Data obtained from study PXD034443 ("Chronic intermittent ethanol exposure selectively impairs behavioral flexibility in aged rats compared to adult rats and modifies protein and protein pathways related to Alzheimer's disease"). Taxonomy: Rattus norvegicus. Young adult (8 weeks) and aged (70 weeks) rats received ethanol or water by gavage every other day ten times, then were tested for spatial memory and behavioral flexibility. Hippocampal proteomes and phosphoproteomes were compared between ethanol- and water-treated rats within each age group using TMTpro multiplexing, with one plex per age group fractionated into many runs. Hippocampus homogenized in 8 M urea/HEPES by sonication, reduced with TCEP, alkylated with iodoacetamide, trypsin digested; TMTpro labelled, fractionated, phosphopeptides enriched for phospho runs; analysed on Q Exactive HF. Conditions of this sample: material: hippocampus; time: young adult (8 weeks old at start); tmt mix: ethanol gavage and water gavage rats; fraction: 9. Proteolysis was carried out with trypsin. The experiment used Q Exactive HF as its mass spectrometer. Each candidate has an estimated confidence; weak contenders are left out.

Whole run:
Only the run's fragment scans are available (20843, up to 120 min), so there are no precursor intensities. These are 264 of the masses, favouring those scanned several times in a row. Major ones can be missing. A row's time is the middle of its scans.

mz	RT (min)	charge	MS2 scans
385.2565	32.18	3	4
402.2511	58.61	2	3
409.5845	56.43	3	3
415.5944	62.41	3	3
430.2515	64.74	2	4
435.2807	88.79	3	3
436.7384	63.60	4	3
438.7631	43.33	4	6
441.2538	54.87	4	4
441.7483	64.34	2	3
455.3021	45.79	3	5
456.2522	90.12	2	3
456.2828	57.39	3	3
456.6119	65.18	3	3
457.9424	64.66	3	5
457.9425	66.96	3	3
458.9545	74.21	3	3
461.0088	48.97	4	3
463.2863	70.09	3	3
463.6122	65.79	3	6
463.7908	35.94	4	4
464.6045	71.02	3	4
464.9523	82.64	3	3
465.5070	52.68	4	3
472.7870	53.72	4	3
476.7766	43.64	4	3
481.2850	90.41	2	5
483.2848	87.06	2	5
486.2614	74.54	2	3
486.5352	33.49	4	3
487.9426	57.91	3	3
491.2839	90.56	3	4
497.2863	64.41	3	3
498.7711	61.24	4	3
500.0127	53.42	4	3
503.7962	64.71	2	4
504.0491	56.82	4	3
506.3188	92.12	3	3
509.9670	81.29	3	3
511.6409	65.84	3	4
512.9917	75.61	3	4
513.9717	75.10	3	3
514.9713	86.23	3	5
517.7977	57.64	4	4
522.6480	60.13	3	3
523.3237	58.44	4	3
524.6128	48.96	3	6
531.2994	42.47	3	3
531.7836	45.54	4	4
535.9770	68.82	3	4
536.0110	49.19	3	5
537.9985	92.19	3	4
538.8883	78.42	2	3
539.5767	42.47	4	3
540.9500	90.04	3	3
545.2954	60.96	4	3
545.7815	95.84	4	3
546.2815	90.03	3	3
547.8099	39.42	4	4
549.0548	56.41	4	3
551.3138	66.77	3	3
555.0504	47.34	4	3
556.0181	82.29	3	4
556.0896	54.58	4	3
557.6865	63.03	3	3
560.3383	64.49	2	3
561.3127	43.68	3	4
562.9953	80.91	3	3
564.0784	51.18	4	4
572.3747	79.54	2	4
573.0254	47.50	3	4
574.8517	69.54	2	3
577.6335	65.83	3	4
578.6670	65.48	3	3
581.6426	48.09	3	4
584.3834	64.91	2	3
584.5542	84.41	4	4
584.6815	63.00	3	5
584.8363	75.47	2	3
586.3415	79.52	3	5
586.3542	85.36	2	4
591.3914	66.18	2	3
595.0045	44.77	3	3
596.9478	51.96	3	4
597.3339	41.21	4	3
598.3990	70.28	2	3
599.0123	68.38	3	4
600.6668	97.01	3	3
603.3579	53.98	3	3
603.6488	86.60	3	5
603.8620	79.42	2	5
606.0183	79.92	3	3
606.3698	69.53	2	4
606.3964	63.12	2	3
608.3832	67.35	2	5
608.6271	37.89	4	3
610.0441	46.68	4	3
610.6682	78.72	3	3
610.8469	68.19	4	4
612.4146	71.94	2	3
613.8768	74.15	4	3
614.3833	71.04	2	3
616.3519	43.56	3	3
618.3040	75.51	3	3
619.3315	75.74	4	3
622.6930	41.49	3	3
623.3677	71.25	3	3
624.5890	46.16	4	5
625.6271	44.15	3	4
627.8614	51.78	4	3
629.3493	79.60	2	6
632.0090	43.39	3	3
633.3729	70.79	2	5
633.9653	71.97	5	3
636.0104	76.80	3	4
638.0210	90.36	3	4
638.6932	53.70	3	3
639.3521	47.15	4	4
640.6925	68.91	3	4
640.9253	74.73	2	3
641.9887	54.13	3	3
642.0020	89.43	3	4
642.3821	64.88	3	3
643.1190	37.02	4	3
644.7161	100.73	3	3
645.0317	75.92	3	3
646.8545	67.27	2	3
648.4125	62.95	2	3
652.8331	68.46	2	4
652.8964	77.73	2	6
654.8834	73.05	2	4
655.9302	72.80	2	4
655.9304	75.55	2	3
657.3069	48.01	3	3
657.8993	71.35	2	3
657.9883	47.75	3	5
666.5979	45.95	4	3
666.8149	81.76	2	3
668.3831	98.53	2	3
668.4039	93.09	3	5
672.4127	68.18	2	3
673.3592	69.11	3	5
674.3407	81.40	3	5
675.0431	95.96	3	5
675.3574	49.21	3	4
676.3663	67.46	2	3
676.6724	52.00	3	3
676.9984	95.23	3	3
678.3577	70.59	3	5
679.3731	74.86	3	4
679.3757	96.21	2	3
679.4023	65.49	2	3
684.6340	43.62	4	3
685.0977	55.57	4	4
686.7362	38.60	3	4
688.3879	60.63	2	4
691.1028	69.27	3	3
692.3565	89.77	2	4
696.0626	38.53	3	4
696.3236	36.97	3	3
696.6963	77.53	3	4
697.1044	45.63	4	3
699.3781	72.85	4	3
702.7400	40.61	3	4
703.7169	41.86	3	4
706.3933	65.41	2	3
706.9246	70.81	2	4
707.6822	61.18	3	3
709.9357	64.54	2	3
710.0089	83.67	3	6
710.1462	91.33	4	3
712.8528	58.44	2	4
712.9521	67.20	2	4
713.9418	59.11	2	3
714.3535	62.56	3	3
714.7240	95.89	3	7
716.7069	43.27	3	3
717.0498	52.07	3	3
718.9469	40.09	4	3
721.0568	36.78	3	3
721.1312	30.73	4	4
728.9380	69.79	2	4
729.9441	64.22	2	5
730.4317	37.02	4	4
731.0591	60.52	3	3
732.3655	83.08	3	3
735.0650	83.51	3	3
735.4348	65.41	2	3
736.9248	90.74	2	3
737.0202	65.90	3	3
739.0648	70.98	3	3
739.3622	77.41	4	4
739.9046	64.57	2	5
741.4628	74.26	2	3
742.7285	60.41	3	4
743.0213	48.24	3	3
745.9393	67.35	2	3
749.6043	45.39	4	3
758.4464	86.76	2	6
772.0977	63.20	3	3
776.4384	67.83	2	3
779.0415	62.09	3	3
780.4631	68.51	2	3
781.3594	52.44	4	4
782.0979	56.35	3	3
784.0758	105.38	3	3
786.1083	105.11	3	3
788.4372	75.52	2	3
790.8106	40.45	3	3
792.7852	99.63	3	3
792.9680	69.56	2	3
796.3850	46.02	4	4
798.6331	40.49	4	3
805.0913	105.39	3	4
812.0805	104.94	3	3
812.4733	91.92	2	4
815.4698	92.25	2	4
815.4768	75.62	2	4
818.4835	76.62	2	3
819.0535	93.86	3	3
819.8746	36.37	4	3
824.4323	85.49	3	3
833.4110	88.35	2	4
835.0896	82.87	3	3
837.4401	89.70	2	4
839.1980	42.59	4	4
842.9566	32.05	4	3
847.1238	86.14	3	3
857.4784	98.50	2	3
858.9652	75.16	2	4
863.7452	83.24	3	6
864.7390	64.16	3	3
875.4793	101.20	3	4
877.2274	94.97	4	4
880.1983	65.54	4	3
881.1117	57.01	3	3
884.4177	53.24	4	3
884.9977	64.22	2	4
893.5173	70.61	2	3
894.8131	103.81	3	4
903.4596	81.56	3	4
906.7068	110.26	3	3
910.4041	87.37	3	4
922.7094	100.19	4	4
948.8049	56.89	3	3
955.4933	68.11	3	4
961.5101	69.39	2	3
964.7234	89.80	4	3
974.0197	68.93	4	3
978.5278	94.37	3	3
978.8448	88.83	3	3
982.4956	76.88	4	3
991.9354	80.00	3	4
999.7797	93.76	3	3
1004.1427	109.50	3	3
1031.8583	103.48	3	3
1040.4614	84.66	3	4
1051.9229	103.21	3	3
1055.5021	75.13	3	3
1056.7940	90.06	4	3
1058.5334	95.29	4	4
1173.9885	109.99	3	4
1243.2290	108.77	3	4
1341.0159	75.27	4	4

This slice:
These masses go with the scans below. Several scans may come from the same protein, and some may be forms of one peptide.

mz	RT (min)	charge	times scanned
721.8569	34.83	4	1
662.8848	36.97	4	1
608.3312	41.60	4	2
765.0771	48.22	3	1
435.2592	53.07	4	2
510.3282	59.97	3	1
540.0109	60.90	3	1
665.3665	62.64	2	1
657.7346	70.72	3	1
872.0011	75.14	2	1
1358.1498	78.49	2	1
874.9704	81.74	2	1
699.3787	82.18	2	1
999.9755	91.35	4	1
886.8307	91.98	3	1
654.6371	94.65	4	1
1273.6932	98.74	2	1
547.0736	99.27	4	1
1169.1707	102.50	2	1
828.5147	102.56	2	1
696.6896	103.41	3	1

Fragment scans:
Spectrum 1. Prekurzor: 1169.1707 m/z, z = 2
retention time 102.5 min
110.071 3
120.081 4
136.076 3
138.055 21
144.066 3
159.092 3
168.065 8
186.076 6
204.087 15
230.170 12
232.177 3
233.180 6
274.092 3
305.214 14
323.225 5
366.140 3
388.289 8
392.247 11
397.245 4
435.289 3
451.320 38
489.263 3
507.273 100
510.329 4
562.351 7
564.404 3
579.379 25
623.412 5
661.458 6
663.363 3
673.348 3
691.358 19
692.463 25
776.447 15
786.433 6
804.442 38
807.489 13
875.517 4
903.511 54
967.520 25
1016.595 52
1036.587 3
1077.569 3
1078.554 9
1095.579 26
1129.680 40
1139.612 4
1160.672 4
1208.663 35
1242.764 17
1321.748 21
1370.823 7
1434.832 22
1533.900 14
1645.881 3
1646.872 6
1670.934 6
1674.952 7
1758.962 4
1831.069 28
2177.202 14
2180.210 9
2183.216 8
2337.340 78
Top candidate: [+304.2071]-SDPSIVLLLQC[+57.0215]DIQK[+304.2071] (0.99)
Fragment ions:
451.320  y1
579.379  y2
692.463  y3
807.489  y4
967.520  y5
1095.579  y6
1208.663  y7
1321.748  y8
1434.832  y9
1533.900  y10
1831.069  y13
392.247  b1
507.273  b2
691.358  b4
804.442  b5
903.511  b6
1016.595  b7
1129.680  b8
1242.764  b9
1370.823  b10
1645.881  b12
1758.962  b13
562.351  y2-NH3
1077.569  y6-H2O
1078.554  y6-NH3
489.263  b2-H2O
673.348  b4-H2O
786.433  b5-H2O
663.363  a4
776.447  a5
875.517  a6
2337.340  parent
397.245  int(PSIV)
510.329  int(PSIVL)
623.412  int(PSIVLL)
305.214  intact tag
1646.872  b12+i

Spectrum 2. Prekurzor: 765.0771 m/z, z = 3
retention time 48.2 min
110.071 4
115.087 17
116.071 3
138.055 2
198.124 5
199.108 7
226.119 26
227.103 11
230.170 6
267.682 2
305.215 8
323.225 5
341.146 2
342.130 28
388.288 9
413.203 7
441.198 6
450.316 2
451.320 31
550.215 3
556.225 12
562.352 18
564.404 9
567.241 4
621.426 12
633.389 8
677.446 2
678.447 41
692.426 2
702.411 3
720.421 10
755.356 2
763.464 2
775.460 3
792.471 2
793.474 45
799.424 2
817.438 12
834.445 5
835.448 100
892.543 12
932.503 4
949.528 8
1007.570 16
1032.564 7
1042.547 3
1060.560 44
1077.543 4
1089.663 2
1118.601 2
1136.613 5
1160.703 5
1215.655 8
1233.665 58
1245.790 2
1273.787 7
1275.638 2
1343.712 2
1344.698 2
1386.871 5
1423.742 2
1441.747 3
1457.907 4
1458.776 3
Top candidate: K[+304.2071]EASDPQPEDVDGGLK[+304.2071] (0.85); [+304.2071]-KEASDPQPEDVDGGLK[+304.2071] (0.15)
These differ only in where the modification sits.
Fragment ions for the leading candidate:
451.320  y1
564.404  y2
621.426  y3
678.447  y4
793.474  y5
892.543  y6
1007.570  y7
1136.613  y8
1233.665  y9
1458.776  y11
562.352  b2
633.389  b3
720.421  b4
835.448  b5
932.503  b6
1060.560  b7
775.460  y5-H2O
1118.601  y8-H2O
1215.655  y9-H2O
1343.712  y10-H2O
1344.698  y10-NH3
1441.747  y11-NH3
702.411  b4-H2O
817.438  b5-H2O
1042.547  b7-H2O
692.426  a4
1032.564  a7
198.124  int(PQ-CO)
199.108  int(PE-CO)
226.119  int(PQ)
227.103  int(PE)
341.146  int(DPQ)
342.130  int(PED)
441.198  int(PEDV)
556.225  int(PEDVD)
567.241  int(PQPED)
305.215  intact tag

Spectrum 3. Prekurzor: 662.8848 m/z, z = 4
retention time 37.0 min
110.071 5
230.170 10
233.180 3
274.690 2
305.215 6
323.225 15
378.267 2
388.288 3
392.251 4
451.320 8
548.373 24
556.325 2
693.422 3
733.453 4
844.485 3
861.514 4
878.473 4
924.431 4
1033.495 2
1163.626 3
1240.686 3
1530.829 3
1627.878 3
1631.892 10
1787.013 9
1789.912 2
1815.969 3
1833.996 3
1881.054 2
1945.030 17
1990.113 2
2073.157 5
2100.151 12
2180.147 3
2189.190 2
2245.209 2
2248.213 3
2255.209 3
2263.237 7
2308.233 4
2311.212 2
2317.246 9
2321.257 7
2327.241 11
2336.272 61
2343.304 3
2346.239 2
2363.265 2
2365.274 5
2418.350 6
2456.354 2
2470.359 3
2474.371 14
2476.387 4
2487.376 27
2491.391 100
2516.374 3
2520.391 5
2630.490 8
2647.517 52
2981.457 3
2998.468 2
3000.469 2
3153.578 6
Top candidate: [+304.2071]-MK[+304.2071]NEEK[+304.2071]DQGQPK[+304.2071] (0.90)
Fragment ions:
451.320  y1
548.373  y2
274.690  y2(2+)
733.453  y4
861.514  y5
556.325  b4(2+)
1240.686  b5
844.485  y5-NH3
305.215  intact tag

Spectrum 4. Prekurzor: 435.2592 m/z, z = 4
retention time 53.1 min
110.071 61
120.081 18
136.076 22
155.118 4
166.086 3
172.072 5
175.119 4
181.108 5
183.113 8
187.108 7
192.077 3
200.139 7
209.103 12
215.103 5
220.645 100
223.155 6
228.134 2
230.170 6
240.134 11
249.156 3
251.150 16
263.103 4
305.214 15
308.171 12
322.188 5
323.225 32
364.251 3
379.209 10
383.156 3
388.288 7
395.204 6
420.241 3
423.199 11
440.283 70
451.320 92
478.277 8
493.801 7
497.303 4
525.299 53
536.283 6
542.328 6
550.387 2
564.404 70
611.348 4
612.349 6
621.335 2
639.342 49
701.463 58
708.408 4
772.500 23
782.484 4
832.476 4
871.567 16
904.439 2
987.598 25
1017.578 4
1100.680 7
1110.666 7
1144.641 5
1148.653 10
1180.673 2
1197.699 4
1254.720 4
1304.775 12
Top candidate: [+304.2071]-YGNIDVAHLK[+304.2071] (0.99)
Fragment ions:
451.320  y1
564.404  y2
701.463  y3
772.500  y4
871.567  y5
493.801  y6(2+)
525.299  b2
639.342  b3
621.335  b3-H2O
440.283  a1
497.303  a2
611.348  a3
172.072  int(GN)
181.108  int(AH-CO)
187.108  int(DV-CO)
200.139  int(NI-CO)
209.103  int(AH)
215.103  int(DV)
223.155  int(HL-CO)
228.134  int(NI)
251.150  int(HL)
308.171  int(VAH)
322.188  int(AHL)
423.199  int(DVAH)
110.071  immonium H
136.076  immonium Y
305.214  intact tag

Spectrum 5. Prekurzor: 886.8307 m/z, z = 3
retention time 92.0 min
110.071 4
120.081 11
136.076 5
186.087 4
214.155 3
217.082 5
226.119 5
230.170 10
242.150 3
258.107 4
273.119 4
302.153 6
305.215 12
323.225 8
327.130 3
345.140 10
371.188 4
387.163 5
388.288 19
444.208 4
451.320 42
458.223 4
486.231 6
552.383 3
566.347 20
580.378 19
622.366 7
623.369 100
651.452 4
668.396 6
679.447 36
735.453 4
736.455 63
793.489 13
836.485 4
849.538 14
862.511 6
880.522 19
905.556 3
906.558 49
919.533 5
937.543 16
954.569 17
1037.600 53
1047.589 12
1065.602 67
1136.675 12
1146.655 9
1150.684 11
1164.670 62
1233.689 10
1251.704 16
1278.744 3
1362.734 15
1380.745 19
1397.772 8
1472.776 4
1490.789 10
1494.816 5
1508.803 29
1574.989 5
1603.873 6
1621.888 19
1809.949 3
Top candidate: K[+304.2071]FVGGSGQVSEQIMGLLGDK[+304.2071] (0.99)
Fragment ions:
451.320  y1
566.347  y2
623.369  y3
849.538  y5
906.558  y6
1037.600  y7
1150.684  y8
1278.744  y9
1494.816  y11
580.378  b2
679.447  b3
793.489  b5
880.522  b6
937.543  b7
1065.602  b8
1164.670  b9
1251.704  b10
1380.745  b11
1508.803  b12
1621.888  b13
1809.949  b15
862.511  b6-H2O
919.533  b7-H2O
1047.589  b8-H2O
1146.655  b9-H2O
1233.689  b10-H2O
1362.734  b11-H2O
1490.789  b12-H2O
1603.873  b13-H2O
552.383  a2
651.452  a3
1136.675  a9
186.087  int(GQ)
214.155  int(QI-CO)
217.082  int(SE)
242.150  int(QI)
258.107  int(EQ)
273.119  int(SGQ)
302.153  int(IMG)
327.130  int(SEQ-H2O)
345.140  int(SEQ)
444.208  int(QVSE)
458.223  int(SEQI)
120.081  immonium F
305.215  intact tag

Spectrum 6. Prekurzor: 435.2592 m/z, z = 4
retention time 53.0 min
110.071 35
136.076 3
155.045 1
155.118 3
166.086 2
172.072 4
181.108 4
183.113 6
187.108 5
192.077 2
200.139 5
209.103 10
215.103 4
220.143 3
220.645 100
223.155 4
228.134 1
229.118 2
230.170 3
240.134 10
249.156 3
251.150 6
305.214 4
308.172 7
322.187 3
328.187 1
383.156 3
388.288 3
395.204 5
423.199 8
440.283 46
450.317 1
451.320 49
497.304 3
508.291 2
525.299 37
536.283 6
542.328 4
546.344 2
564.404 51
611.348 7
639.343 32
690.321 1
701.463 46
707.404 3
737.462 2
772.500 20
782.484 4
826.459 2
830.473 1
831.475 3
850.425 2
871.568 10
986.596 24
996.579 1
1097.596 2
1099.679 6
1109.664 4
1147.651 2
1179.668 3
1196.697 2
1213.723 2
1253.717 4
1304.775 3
The same precursor as scan 4 and at about the same time. Shared peaks include that scan's b2, b3, y1, y2, y3, y4 and y5.
Top candidate: [+304.2071]-YGNIDVAHLK[+304.2071] (0.99)
Fragment ions:
451.320  y1
564.404  y2
701.463  y3
772.500  y4
871.568  y5
986.596  y6
1099.679  y7
1213.723  y8
525.299  b2
639.343  b3
1196.697  y8-NH3
1253.717  y9-NH3
850.425  b5-NH3
440.283  a1
497.304  a2
611.348  a3
172.072  int(GN)
181.108  int(AH-CO)
187.108  int(DV-CO)
200.139  int(NI-CO)
209.103  int(AH)
215.103  int(DV)
223.155  int(HL-CO)
228.134  int(NI)
229.118  int(ID)
251.150  int(HL)
308.172  int(VAH)
322.187  int(AHL)
328.187  int(IDV)
423.199  int(DVAH)
110.071  immonium H
136.076  immonium Y
305.214  intact tag

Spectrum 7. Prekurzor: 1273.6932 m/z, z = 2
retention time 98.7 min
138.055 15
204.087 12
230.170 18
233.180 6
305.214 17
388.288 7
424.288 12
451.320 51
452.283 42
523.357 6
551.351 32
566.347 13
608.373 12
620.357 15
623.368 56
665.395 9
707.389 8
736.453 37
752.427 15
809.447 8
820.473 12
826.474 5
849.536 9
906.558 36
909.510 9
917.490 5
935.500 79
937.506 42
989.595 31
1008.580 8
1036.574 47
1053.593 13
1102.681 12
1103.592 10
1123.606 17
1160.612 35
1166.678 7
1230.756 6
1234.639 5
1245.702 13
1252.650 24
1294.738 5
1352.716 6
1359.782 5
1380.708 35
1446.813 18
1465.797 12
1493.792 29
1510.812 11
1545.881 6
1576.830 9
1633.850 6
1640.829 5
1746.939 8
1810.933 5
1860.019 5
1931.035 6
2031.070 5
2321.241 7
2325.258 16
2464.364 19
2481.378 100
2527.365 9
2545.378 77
Compared with scan 5, the neutral mass is about 112.10 Da lighter. Recurring here: that scan's y1, y2, y3, y5 and y6.
Top candidate: [+304.2071]-FVGGSGQVSEQIM[+15.9949]GLLGDK[+304.2071] (0.99)
Fragment ions:
451.320  y1
566.347  y2
623.368  y3
736.453  y4
849.536  y5
906.558  y6
1053.593  y7
1166.678  y8
1294.738  y9
1510.812  y11
452.283  b1
551.351  b2
608.373  b3
665.395  b4
752.427  b5
809.447  b6
937.506  b7
1036.574  b8
1123.606  b9
1252.650  b10
1380.708  b11
1493.792  b12
1640.829  b13
1810.933  b15
989.595  y7-CH4SO
1102.681  y8-CH4SO
1359.782  y10-CH4SO
1446.813  y11-CH4SO
1545.881  y12-CH4SO
1234.639  b10-H2O
1576.830  b13-CH4SO
1633.850  b14-CH4SO
1746.939  b15-CH4SO
1860.019  b16-CH4SO
424.288  a1
523.357  a2
909.510  a7
1008.580  a8
1352.716  a11
1465.797  a12
305.214  intact tag

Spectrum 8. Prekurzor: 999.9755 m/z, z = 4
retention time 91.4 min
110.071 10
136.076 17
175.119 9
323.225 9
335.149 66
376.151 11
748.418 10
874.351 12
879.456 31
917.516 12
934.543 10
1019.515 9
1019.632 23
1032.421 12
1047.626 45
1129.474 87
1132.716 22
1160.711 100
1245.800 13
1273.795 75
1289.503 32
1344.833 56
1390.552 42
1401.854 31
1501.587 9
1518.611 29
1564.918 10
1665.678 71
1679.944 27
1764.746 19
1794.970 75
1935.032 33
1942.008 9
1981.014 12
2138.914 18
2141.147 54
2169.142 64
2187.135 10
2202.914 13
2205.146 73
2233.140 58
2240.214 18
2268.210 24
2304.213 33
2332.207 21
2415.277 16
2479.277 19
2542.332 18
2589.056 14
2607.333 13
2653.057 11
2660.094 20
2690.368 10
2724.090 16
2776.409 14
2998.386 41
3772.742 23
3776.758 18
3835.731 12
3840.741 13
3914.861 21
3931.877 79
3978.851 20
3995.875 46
Top candidate: [+304.2071]-RPYGVGLLIAGYDDM[+15.9949]GPHVFQTC[+57.0215]PSANYFDC[+57.0215]R (0.99)
Fragment ions:
175.119  y1
335.149  y2
874.351  y6
1032.421  y8
1129.474  y9
1289.503  y10
1390.552  y11
1518.611  y12
1665.678  y13
1764.746  y14
2202.914  y18
2653.057  y22
2724.090  y23
934.543  b6
1047.626  b7
1160.711  b8
1273.795  b9
1344.833  b10
1401.854  b11
1564.918  b12
1679.944  b13
1794.970  b14
1942.008  b15
2233.140  b18
2332.207  b19
2479.277  b20
2607.333  b21
1501.587  y12-NH3
2138.914  y18-CH4SO
2589.056  y22-CH4SO
2660.094  y23-CH4SO
917.516  b6-NH3
1935.032  b16-CH4SO
1981.014  b16-H2O
2169.142  b18-CH4SO
2268.210  b19-CH4SO
2415.277  b20-CH4SO
2690.368  b22-H2O
1019.632  a7
1132.716  a8
1245.800  a9
2205.146  a18
2304.213  a19
110.071  immonium H
136.076  immonium Y

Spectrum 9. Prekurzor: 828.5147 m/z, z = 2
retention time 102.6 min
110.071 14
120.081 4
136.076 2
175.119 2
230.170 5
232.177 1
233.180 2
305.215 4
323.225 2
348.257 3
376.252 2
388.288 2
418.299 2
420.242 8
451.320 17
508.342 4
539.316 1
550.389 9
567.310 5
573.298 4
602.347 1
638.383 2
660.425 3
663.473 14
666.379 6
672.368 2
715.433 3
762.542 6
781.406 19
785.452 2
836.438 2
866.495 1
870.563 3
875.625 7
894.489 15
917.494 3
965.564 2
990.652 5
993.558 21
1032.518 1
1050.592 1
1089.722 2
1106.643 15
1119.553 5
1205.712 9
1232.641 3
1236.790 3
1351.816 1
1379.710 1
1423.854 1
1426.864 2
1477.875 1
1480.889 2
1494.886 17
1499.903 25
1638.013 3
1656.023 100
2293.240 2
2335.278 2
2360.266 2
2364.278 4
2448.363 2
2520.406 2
Top candidate: [+304.2071]-DFVDLVLVK[+304.2071] (0.99)
Fragment ions:
451.320  y1
550.389  y2
663.473  y3
762.542  y4
875.625  y5
990.652  y6
1089.722  y7
1236.790  y8
420.242  b1
567.310  b2
666.379  b3
781.406  b4
894.489  b5
993.558  b6
1106.643  b7
1205.712  b8
539.316  a2
638.383  a3
866.495  a5
965.564  a6
1656.023  parent
120.081  immonium F
305.215  intact tag

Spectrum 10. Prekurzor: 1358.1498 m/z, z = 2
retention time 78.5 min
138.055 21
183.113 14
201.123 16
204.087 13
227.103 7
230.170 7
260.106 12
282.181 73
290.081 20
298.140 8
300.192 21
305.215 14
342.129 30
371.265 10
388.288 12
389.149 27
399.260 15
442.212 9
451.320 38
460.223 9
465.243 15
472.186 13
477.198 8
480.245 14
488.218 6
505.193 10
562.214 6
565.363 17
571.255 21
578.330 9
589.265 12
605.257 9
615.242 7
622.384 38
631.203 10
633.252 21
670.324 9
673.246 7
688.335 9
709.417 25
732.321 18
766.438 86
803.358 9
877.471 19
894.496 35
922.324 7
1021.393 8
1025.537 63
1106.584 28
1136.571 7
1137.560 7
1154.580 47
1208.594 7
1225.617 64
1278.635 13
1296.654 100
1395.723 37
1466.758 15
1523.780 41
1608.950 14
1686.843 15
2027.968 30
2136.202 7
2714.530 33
Top candidate: VTVVC[+57.0215]EPEDYGAVAAEMQGSGNK[+304.2071] (0.99)
Fragment ions:
451.320  y1
565.363  y2
622.384  y3
709.417  y4
766.438  y5
894.496  y6
1025.537  y7
1154.580  y8
1225.617  y9
1296.654  y10
1395.723  y11
1466.758  y12
1523.780  y13
1686.843  y14
2027.968  y17
201.123  b2
300.192  b3
399.260  b4
688.335  b6
877.471  y6-NH3
1136.571  y8-H2O
1137.560  y8-NH3
1208.594  y9-NH3
1278.635  y10-H2O
183.113  b2-H2O
282.181  b3-H2O
670.324  b6-H2O
371.265  a4
227.103  int(EP)
260.106  int(VC[+57.0215])
290.081  int(C[+57.0215]E)
342.129  int(PED)
389.149  int(VC[+57.0215]E)
460.223  int(TVVC[+57.0215])
488.218  int(VVC[+57.0215]E)
505.193  int(PEDY)
562.214  int(PEDYG)
633.252  int(PEDYGA)
305.215  intact tag

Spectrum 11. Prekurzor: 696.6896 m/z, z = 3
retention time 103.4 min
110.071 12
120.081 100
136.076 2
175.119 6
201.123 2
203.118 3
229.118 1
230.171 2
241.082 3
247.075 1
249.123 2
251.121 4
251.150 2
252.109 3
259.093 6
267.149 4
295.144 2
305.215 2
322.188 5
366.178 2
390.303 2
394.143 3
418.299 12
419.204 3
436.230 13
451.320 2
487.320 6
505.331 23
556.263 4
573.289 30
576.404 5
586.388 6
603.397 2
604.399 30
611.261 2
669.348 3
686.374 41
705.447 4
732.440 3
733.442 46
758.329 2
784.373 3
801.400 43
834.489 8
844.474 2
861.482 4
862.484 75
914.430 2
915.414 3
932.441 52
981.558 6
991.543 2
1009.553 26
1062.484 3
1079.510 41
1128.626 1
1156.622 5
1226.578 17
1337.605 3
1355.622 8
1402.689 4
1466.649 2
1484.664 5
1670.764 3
Top candidate: [+304.2071]-LSVEEFFMDLHNFR (0.99)
Fragment ions:
175.119  y1
322.188  y2
436.230  y3
573.289  y4
686.374  y5
801.400  y6
932.441  y7
1079.510  y8
1226.578  y9
1355.622  y10
1484.664  y11
1670.764  y13
418.299  b1
505.331  b2
604.399  b3
733.442  b4
862.484  b5
1009.553  b6
1156.622  b7
1402.689  b9
419.204  y3-NH3
556.263  y4-NH3
669.348  y5-NH3
784.373  y6-NH3
914.430  y7-H2O
915.414  y7-NH3
1062.484  y8-NH3
1337.605  y10-H2O
1466.649  y11-H2O
487.320  b2-H2O
586.388  b3-H2O
844.474  b5-H2O
991.543  b6-H2O
390.303  a1
576.404  a3
705.447  a4
834.489  a5
981.558  a6
1128.626  a7
201.123  int(VE-CO)
229.118  int(VE)
241.082  int(EE-H2O)
247.075  int(MD)
251.150  int(LH)
252.109  int(HN)
259.093  int(EE)
267.149  int(FF-CO)
295.144  int(FF)
366.178  int(DLH)
394.143  int(FMD)
110.071  immonium H
120.081  immonium F
305.215  intact tag

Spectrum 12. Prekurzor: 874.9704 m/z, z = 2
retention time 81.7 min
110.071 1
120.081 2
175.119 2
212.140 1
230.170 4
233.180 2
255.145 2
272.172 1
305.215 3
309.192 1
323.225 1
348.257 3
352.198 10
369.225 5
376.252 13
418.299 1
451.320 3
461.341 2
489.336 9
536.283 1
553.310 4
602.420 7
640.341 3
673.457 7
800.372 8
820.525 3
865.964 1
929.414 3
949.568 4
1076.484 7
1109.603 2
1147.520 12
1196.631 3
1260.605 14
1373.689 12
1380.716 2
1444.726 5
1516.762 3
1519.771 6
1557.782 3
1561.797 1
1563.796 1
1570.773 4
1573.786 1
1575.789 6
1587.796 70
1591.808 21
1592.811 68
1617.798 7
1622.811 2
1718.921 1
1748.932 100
Top candidate: [+304.2071]-AILAFEC[+57.0215]SPSPPR (0.99)
Fragment ions:
175.119  y1
272.172  y2
369.225  y3
553.310  y5
640.341  y6
800.372  y7
929.414  y8
1076.484  y9
1147.520  y10
1260.605  y11
1373.689  y12
376.252  b1
489.336  b2
602.420  b3
673.457  b4
820.525  b5
949.568  b6
1109.603  b7
1196.631  b8
1380.716  b10
255.145  y2-NH3
352.198  y3-NH3
536.283  y5-NH3
348.257  a1
461.341  a2
865.964  parent-H2O(2+)
1748.932  parent
120.081  immonium F
305.215  intact tag

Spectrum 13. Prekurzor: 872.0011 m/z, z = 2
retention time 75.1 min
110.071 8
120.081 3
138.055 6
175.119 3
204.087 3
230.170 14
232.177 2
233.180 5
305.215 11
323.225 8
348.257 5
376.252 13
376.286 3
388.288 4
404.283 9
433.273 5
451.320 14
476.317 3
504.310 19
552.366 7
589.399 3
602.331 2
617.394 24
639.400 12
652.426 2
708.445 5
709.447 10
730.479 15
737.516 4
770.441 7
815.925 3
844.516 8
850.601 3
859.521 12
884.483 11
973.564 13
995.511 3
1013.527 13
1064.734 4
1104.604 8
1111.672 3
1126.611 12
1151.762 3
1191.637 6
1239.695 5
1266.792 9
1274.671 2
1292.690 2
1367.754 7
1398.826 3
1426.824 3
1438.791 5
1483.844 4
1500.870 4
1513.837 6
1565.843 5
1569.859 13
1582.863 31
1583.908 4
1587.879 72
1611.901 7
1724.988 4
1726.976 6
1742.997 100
Top candidate: [+304.2071]-AGAIIENMSTK[+304.2071] (0.99)
Fragment ions:
451.320  y1
552.366  y2
639.400  y3
770.441  y4
884.483  y5
1013.527  y6
1126.611  y7
1239.695  y8
1367.754  y10
376.252  b1
433.273  b2
504.310  b3
617.394  b4
730.479  b5
859.521  b6
973.564  b7
1104.604  b8
1191.637  b9
1292.690  b10
995.511  y6-H2O
1274.671  b10-H2O
348.257  a1
476.317  a3
589.399  a4
1742.997  parent
305.215  intact tag

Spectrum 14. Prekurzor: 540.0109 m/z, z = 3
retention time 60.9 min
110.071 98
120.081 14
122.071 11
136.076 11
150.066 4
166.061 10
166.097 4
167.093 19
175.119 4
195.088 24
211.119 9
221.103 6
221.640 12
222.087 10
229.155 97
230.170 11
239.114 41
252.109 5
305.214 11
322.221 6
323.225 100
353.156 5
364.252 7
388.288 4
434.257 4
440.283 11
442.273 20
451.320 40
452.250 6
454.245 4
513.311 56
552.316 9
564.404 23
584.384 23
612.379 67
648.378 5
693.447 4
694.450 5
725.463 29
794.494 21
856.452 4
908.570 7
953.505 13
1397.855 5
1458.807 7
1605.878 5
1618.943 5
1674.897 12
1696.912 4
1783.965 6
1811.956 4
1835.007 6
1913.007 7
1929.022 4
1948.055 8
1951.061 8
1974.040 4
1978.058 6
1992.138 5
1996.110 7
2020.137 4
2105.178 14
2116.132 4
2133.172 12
Top candidate: [+304.2071]-HAVLVTELK[+304.2071] (0.99)
Fragment ions:
451.320  y1
564.404  y2
693.447  y3
794.494  y4
442.273  b1
221.640  b1(2+)
513.311  b2
612.379  b3
725.463  b4
584.384  a3
110.071  immonium H
305.214  intact tag

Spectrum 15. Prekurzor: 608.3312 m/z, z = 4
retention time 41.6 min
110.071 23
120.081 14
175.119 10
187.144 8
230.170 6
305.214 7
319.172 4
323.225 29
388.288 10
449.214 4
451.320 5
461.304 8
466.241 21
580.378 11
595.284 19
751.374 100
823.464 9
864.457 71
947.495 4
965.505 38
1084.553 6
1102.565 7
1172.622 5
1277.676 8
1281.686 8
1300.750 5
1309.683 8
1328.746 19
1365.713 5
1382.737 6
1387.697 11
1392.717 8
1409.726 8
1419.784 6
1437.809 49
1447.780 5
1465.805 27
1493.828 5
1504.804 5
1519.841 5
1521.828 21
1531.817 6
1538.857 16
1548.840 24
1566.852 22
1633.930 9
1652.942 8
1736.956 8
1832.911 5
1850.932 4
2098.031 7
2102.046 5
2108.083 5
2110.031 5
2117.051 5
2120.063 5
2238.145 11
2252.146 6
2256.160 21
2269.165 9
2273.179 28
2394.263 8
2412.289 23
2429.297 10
Top candidate: [+304.2071]-FK[+304.2071]QDSNHTIGVEFGSR (0.99)
Fragment ions:
175.119  y1
319.172  y3
466.241  y4
595.284  y5
751.374  y7
864.457  y8
965.505  y9
1102.565  y10
1328.746  b6
1465.805  b7
1566.852  b8
1736.956  b10
449.214  y4-NH3
947.495  y9-H2O
1084.553  y10-H2O
1548.840  b8-H2O
1300.750  a6
1437.809  a7
1538.857  a8
110.071  immonium H
120.081  immonium F
305.214  intact tag

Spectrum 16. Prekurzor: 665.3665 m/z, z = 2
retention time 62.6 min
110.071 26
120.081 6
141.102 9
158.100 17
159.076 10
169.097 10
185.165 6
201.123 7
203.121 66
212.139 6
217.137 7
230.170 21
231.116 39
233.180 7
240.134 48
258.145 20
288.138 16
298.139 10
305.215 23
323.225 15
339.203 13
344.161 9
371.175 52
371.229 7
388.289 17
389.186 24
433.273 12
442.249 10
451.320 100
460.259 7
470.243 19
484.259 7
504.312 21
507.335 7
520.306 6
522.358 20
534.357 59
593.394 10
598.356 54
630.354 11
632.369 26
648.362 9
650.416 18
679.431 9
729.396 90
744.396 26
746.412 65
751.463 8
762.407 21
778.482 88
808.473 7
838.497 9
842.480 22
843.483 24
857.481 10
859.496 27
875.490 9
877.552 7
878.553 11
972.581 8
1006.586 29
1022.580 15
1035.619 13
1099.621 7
Top candidate: MVGTVIMM[+15.9949]K[+304.2071] (0.99)
Fragment ions:
451.320  y1
598.356  y2
729.396  y3
842.480  y4
1099.621  y7
231.116  b2
288.138  b3
389.186  b4
534.357  y2-CH4SO
778.482  y4-CH4SO
877.552  y5-CH4SO
1035.619  y7-CH4SO
371.175  b4-H2O
470.243  b5-H2O
203.121  a2
240.134  int(VGT-H2O)
258.145  int(VGT)
371.229  int(GTVI)
305.215  intact tag

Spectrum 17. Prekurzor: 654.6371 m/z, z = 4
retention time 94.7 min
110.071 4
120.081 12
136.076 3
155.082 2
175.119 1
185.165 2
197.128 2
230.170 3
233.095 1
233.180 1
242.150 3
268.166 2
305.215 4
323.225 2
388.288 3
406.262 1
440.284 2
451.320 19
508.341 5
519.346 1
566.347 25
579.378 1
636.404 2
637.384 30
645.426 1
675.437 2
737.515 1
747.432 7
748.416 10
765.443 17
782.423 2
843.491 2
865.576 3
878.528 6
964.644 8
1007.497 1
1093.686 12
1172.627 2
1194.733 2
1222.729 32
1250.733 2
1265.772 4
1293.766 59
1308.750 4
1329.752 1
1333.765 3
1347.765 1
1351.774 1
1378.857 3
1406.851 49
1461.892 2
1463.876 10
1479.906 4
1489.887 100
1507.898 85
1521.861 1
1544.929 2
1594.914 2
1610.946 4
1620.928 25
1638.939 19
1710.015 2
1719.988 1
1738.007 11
Top candidate: [+304.2071]-K[+304.2071]QVEEALTMVIQADK[+304.2071] (0.99)
Fragment ions:
451.320  y1
566.347  y2
637.384  y3
765.443  y4
878.528  y5
737.515  b1
865.576  b2
964.644  b3
1093.686  b4
1222.729  b5
1293.766  b6
1406.851  b7
1507.898  b8
1638.939  b9
1738.007  b10
747.432  y4-H2O
748.416  y4-NH3
1489.887  b8-H2O
1620.928  b9-H2O
1719.988  b10-H2O
1194.733  a5
1265.772  a6
1378.857  a7
1479.906  a8
1610.946  a9
1710.015  a10
233.095  int(TM)
242.150  int(IQ)
305.215  intact tag

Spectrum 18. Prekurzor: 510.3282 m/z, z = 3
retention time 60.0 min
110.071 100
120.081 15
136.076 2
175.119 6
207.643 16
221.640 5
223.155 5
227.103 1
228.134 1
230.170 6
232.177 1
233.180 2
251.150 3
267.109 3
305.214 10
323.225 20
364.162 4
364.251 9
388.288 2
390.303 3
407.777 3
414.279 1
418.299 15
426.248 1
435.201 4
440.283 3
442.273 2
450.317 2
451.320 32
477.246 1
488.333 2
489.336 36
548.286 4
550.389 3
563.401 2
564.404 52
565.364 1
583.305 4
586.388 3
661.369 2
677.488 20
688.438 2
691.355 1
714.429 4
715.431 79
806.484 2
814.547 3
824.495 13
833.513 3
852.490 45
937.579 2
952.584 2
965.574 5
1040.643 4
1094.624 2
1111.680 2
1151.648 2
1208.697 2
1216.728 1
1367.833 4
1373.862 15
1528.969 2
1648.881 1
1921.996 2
Top candidate: [+304.2071]-LAPEHIIK[+304.2071] (0.99)
Fragment ions:
451.320  y1
564.404  y2
677.488  y3
814.547  y4
407.777  y4(2+)
1040.643  y6
1111.680  y7
418.299  b1
489.336  b2
586.388  b3
715.431  b4
852.490  b5
965.574  b6
390.303  a1
824.495  a5
937.579  a6
1528.969  parent
223.155  int(HI-CO)
227.103  int(PE)
251.150  int(HI)
267.109  int(EH)
364.162  int(PEH)
435.201  int(APEH)
477.246  int(PEHI)
110.071  immonium H
305.214  intact tag

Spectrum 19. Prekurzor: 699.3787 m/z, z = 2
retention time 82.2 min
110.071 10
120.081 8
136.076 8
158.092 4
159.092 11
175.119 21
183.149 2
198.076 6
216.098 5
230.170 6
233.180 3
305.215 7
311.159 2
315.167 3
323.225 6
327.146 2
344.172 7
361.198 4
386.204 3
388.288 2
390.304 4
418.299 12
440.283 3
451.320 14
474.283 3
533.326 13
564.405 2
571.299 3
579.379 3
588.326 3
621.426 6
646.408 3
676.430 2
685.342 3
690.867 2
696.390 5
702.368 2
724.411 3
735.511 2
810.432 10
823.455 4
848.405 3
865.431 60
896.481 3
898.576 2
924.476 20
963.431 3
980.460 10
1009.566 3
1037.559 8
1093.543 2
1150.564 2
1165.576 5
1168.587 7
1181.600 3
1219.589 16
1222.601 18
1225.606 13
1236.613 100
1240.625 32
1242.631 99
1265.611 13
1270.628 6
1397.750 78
Top candidate: [+304.2071]-LDYNNLWR (0.99)
Fragment ions:
175.119  y1
361.198  y2
474.283  y3
588.326  y4
702.368  y5
865.431  y6
980.460  y7
418.299  b1
533.326  b2
696.390  b3
810.432  b4
924.476  b5
1037.559  b6
158.092  y1-NH3
344.172  y2-NH3
571.299  y4-NH3
685.342  y5-NH3
848.405  y6-NH3
963.431  y7-NH3
390.304  a1
896.481  a5
1009.566  a6
690.867  parent-NH3(2+)
1397.750  parent
136.076  immonium Y
159.092  immonium W
305.215  intact tag

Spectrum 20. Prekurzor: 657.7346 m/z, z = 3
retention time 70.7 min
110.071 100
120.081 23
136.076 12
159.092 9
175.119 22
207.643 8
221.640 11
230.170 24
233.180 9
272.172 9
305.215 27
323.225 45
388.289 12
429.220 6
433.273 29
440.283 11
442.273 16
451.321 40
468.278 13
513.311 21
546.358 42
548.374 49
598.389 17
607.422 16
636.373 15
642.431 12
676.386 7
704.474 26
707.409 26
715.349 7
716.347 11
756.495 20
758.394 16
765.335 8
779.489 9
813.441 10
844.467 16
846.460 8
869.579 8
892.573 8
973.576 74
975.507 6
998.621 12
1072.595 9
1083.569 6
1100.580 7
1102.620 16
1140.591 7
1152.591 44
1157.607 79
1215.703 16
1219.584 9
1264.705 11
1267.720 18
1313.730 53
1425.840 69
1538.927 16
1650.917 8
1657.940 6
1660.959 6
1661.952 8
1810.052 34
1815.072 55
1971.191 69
Top candidate: [+304.2071]-QLPILEPGDK[+304.2071]PR (0.99)
Fragment ions:
175.119  y1
272.172  y2
704.474  y3
973.576  y6
1102.620  y7
1215.703  y8
1425.840  y10
1538.927  y11
433.273  b1
546.358  b2
756.495  b4
869.579  b5
998.621  b6
1267.720  b9
1971.191  parent
305.215  intact tag

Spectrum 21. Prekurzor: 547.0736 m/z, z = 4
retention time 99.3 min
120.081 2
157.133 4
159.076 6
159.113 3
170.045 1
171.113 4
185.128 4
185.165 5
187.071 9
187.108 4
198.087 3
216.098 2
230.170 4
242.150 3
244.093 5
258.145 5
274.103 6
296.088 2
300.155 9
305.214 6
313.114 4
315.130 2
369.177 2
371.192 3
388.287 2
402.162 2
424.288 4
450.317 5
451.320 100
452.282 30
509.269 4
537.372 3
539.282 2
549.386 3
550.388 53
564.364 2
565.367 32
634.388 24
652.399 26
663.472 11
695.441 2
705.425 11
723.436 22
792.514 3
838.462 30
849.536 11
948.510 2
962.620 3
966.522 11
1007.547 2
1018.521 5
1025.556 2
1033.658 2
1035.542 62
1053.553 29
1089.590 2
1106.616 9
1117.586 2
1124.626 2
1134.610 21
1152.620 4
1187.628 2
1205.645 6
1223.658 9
Top candidate: [+304.2071]-FISADQSVALGELVK[+304.2071] (0.99)
Fragment ions:
451.320  y1
550.388  y2
663.472  y3
792.514  y4
849.536  y5
962.620  y6
1033.658  y7
452.282  b1
565.367  b2
652.399  b3
723.436  b4
838.462  b5
966.522  b6
1053.553  b7
1152.620  b8
1223.658  b9
634.388  b3-H2O
705.425  b4-H2O
948.510  b6-H2O
1035.542  b7-H2O
1134.610  b8-H2O
1205.645  b9-H2O
424.288  a1
537.372  a2
695.441  a4
1025.556  a7
1124.626  a8
157.133  int(AL-CO)
159.076  int(SA)
159.113  int(SV-CO)
171.113  int(VA)
185.128  int(AL)
187.071  int(AD)
187.108  int(SV)
198.087  int(QS-H2O)
216.098  int(QS)
242.150  int(ALG)
244.093  int(DQ)
258.145  int(SVA)
274.103  int(SAD)
300.155  int(LGE)
315.130  int(ADQ)
371.192  int(ALGE)
402.162  int(SADQ)
120.081  immonium F
305.214  intact tag

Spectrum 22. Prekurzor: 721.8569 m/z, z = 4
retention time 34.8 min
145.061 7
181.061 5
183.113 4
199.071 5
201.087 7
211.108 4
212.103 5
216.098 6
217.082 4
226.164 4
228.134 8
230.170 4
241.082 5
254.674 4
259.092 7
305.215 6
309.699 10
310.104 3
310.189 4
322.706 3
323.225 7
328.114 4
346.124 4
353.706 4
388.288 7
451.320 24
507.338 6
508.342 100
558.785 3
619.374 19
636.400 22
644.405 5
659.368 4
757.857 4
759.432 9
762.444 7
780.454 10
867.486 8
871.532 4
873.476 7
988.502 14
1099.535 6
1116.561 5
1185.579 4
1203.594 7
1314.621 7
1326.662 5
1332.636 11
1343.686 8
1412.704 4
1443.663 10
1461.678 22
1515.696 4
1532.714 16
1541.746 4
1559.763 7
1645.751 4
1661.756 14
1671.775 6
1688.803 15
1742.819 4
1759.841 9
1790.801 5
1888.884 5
Top candidate: LNPNK[+304.2071]DNDGASEEAEESGSQGK[+304.2071] (0.99)
Fragment ions:
451.320  y1
226.164  y1(2+)
508.342  y2
254.674  y2(2+)
636.400  y3
780.454  y5
867.486  y6
228.134  b2
871.532  b5
1343.686  b10
1559.763  b12
1688.803  b13
1759.841  b14
1888.884  b15
619.374  y3-NH3
310.189  y3-NH3(2+)
353.706  y4-NH3(2+)
762.444  y5-H2O
211.108  b2-NH3
1326.662  b10-NH3
1412.704  b11-H2O
1671.775  b13-NH3
1742.819  b14-NH3
145.061  int(SG)
199.071  int(SE-H2O)
201.087  int(EA)
212.103  int(NP)
216.098  int(SQ)
217.082  int(SE)
241.082  int(EE-H2O)
259.092  int(EE)
328.114  int(SEE-H2O)
346.124  int(SEE)
644.405  int(PNK[+304.2071])
759.432  int(PNK[+304.2071]D)
873.476  int(PNK[+304.2071]DN)
988.502  int(PNK[+304.2071]DND)
305.215  intact tag

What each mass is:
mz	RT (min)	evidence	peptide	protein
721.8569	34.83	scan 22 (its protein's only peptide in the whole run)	LNPNK[+304.2071]DNDGASEEAEESGSQGK[+304.2071]	Ppm1b (rests on one peptide)
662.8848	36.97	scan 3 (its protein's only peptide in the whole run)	[+304.2071]-MK[+304.2071]NEEK[+304.2071]DQGQPK[+304.2071]	Pkib (rests on one peptide)
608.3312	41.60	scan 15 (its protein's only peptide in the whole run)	[+304.2071]-FK[+304.2071]QDSNHTIGVEFGSR	Rab4b (rests on one peptide)
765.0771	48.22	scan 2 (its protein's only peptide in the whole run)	K[+304.2071]EASDPQPEDVDGGLK[+304.2071] (site uncertain)	Capza1 (rests on one peptide)
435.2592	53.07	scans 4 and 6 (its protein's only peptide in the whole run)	[+304.2071]-YGNIDVAHLK[+304.2071]	Gldc (rests on one peptide)
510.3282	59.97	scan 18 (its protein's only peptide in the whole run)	[+304.2071]-LAPEHIIK[+304.2071]	Ep400 (rests on one peptide)
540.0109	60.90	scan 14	[+304.2071]-HAVLVTELK[+304.2071]	Jakmip3
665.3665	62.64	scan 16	MVGTVIMM[+15.9949]K[+304.2071]	Vsnl1
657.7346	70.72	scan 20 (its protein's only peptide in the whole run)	[+304.2071]-QLPILEPGDK[+304.2071]PR	Rabepk (rests on one peptide)
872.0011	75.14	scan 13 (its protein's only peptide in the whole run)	[+304.2071]-AGAIIENMSTK[+304.2071]	Wls (rests on one peptide)
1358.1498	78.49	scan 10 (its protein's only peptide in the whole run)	VTVVC[+57.0215]EPEDYGAVAAEMQGSGNK[+304.2071]	Atic (rests on one peptide)
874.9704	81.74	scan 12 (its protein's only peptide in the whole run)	[+304.2071]-AILAFEC[+57.0215]SPSPPR	Xkr4 (rests on one peptide)
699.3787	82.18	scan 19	[+304.2071]-LDYNNLWR	Maoa (or a close relative)
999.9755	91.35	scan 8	[+304.2071]-RPYGVGLLIAGYDDM[+15.9949]GPHVFQTC[+57.0215]PSANYFDC[+57.0215]R	Psma1
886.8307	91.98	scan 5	K[+304.2071]FVGGSGQVSEQIMGLLGDK[+304.2071]	Maoa
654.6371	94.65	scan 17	[+304.2071]-K[+304.2071]QVEEALTMVIQADK[+304.2071]	Jakmip3
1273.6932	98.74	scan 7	[+304.2071]-FVGGSGQVSEQIM[+15.9949]GLLGDK[+304.2071]	Maoa
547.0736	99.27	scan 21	[+304.2071]-FISADQSVALGELVK[+304.2071]	Hspa12a
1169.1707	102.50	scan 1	[+304.2071]-SDPSIVLLLQC[+57.0215]DIQK[+304.2071]	Vsnl1
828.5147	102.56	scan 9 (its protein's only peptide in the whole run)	[+304.2071]-DFVDLVLVK[+304.2071]	Stard5 (rests on one peptide)
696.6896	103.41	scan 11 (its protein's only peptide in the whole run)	[+304.2071]-LSVEEFFMDLHNFR	Diaph1 (rests on one peptide)

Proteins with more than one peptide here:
- Scans 1 and 16: 2 peptides of Visinin-like protein 1 (Vsnl1, P62762). These scans cover residues 131-139 and 177-191 of its 191 residues.
- Scans 5, 7 and 19: 3 peptides of Amine oxidase [flavin-containing] A (Maoa, P21396). These scans cover residues 122-129 and 218-237 of its 526 residues. 1 of the peptides could also come from a close relative.
- Scans 14 and 17: 2 peptides of Janus kinase and microtubule interacting protein 3 (Jakmip3, D3ZXX4). These scans cover residues 68-76 and 166-180 of its 846 residues.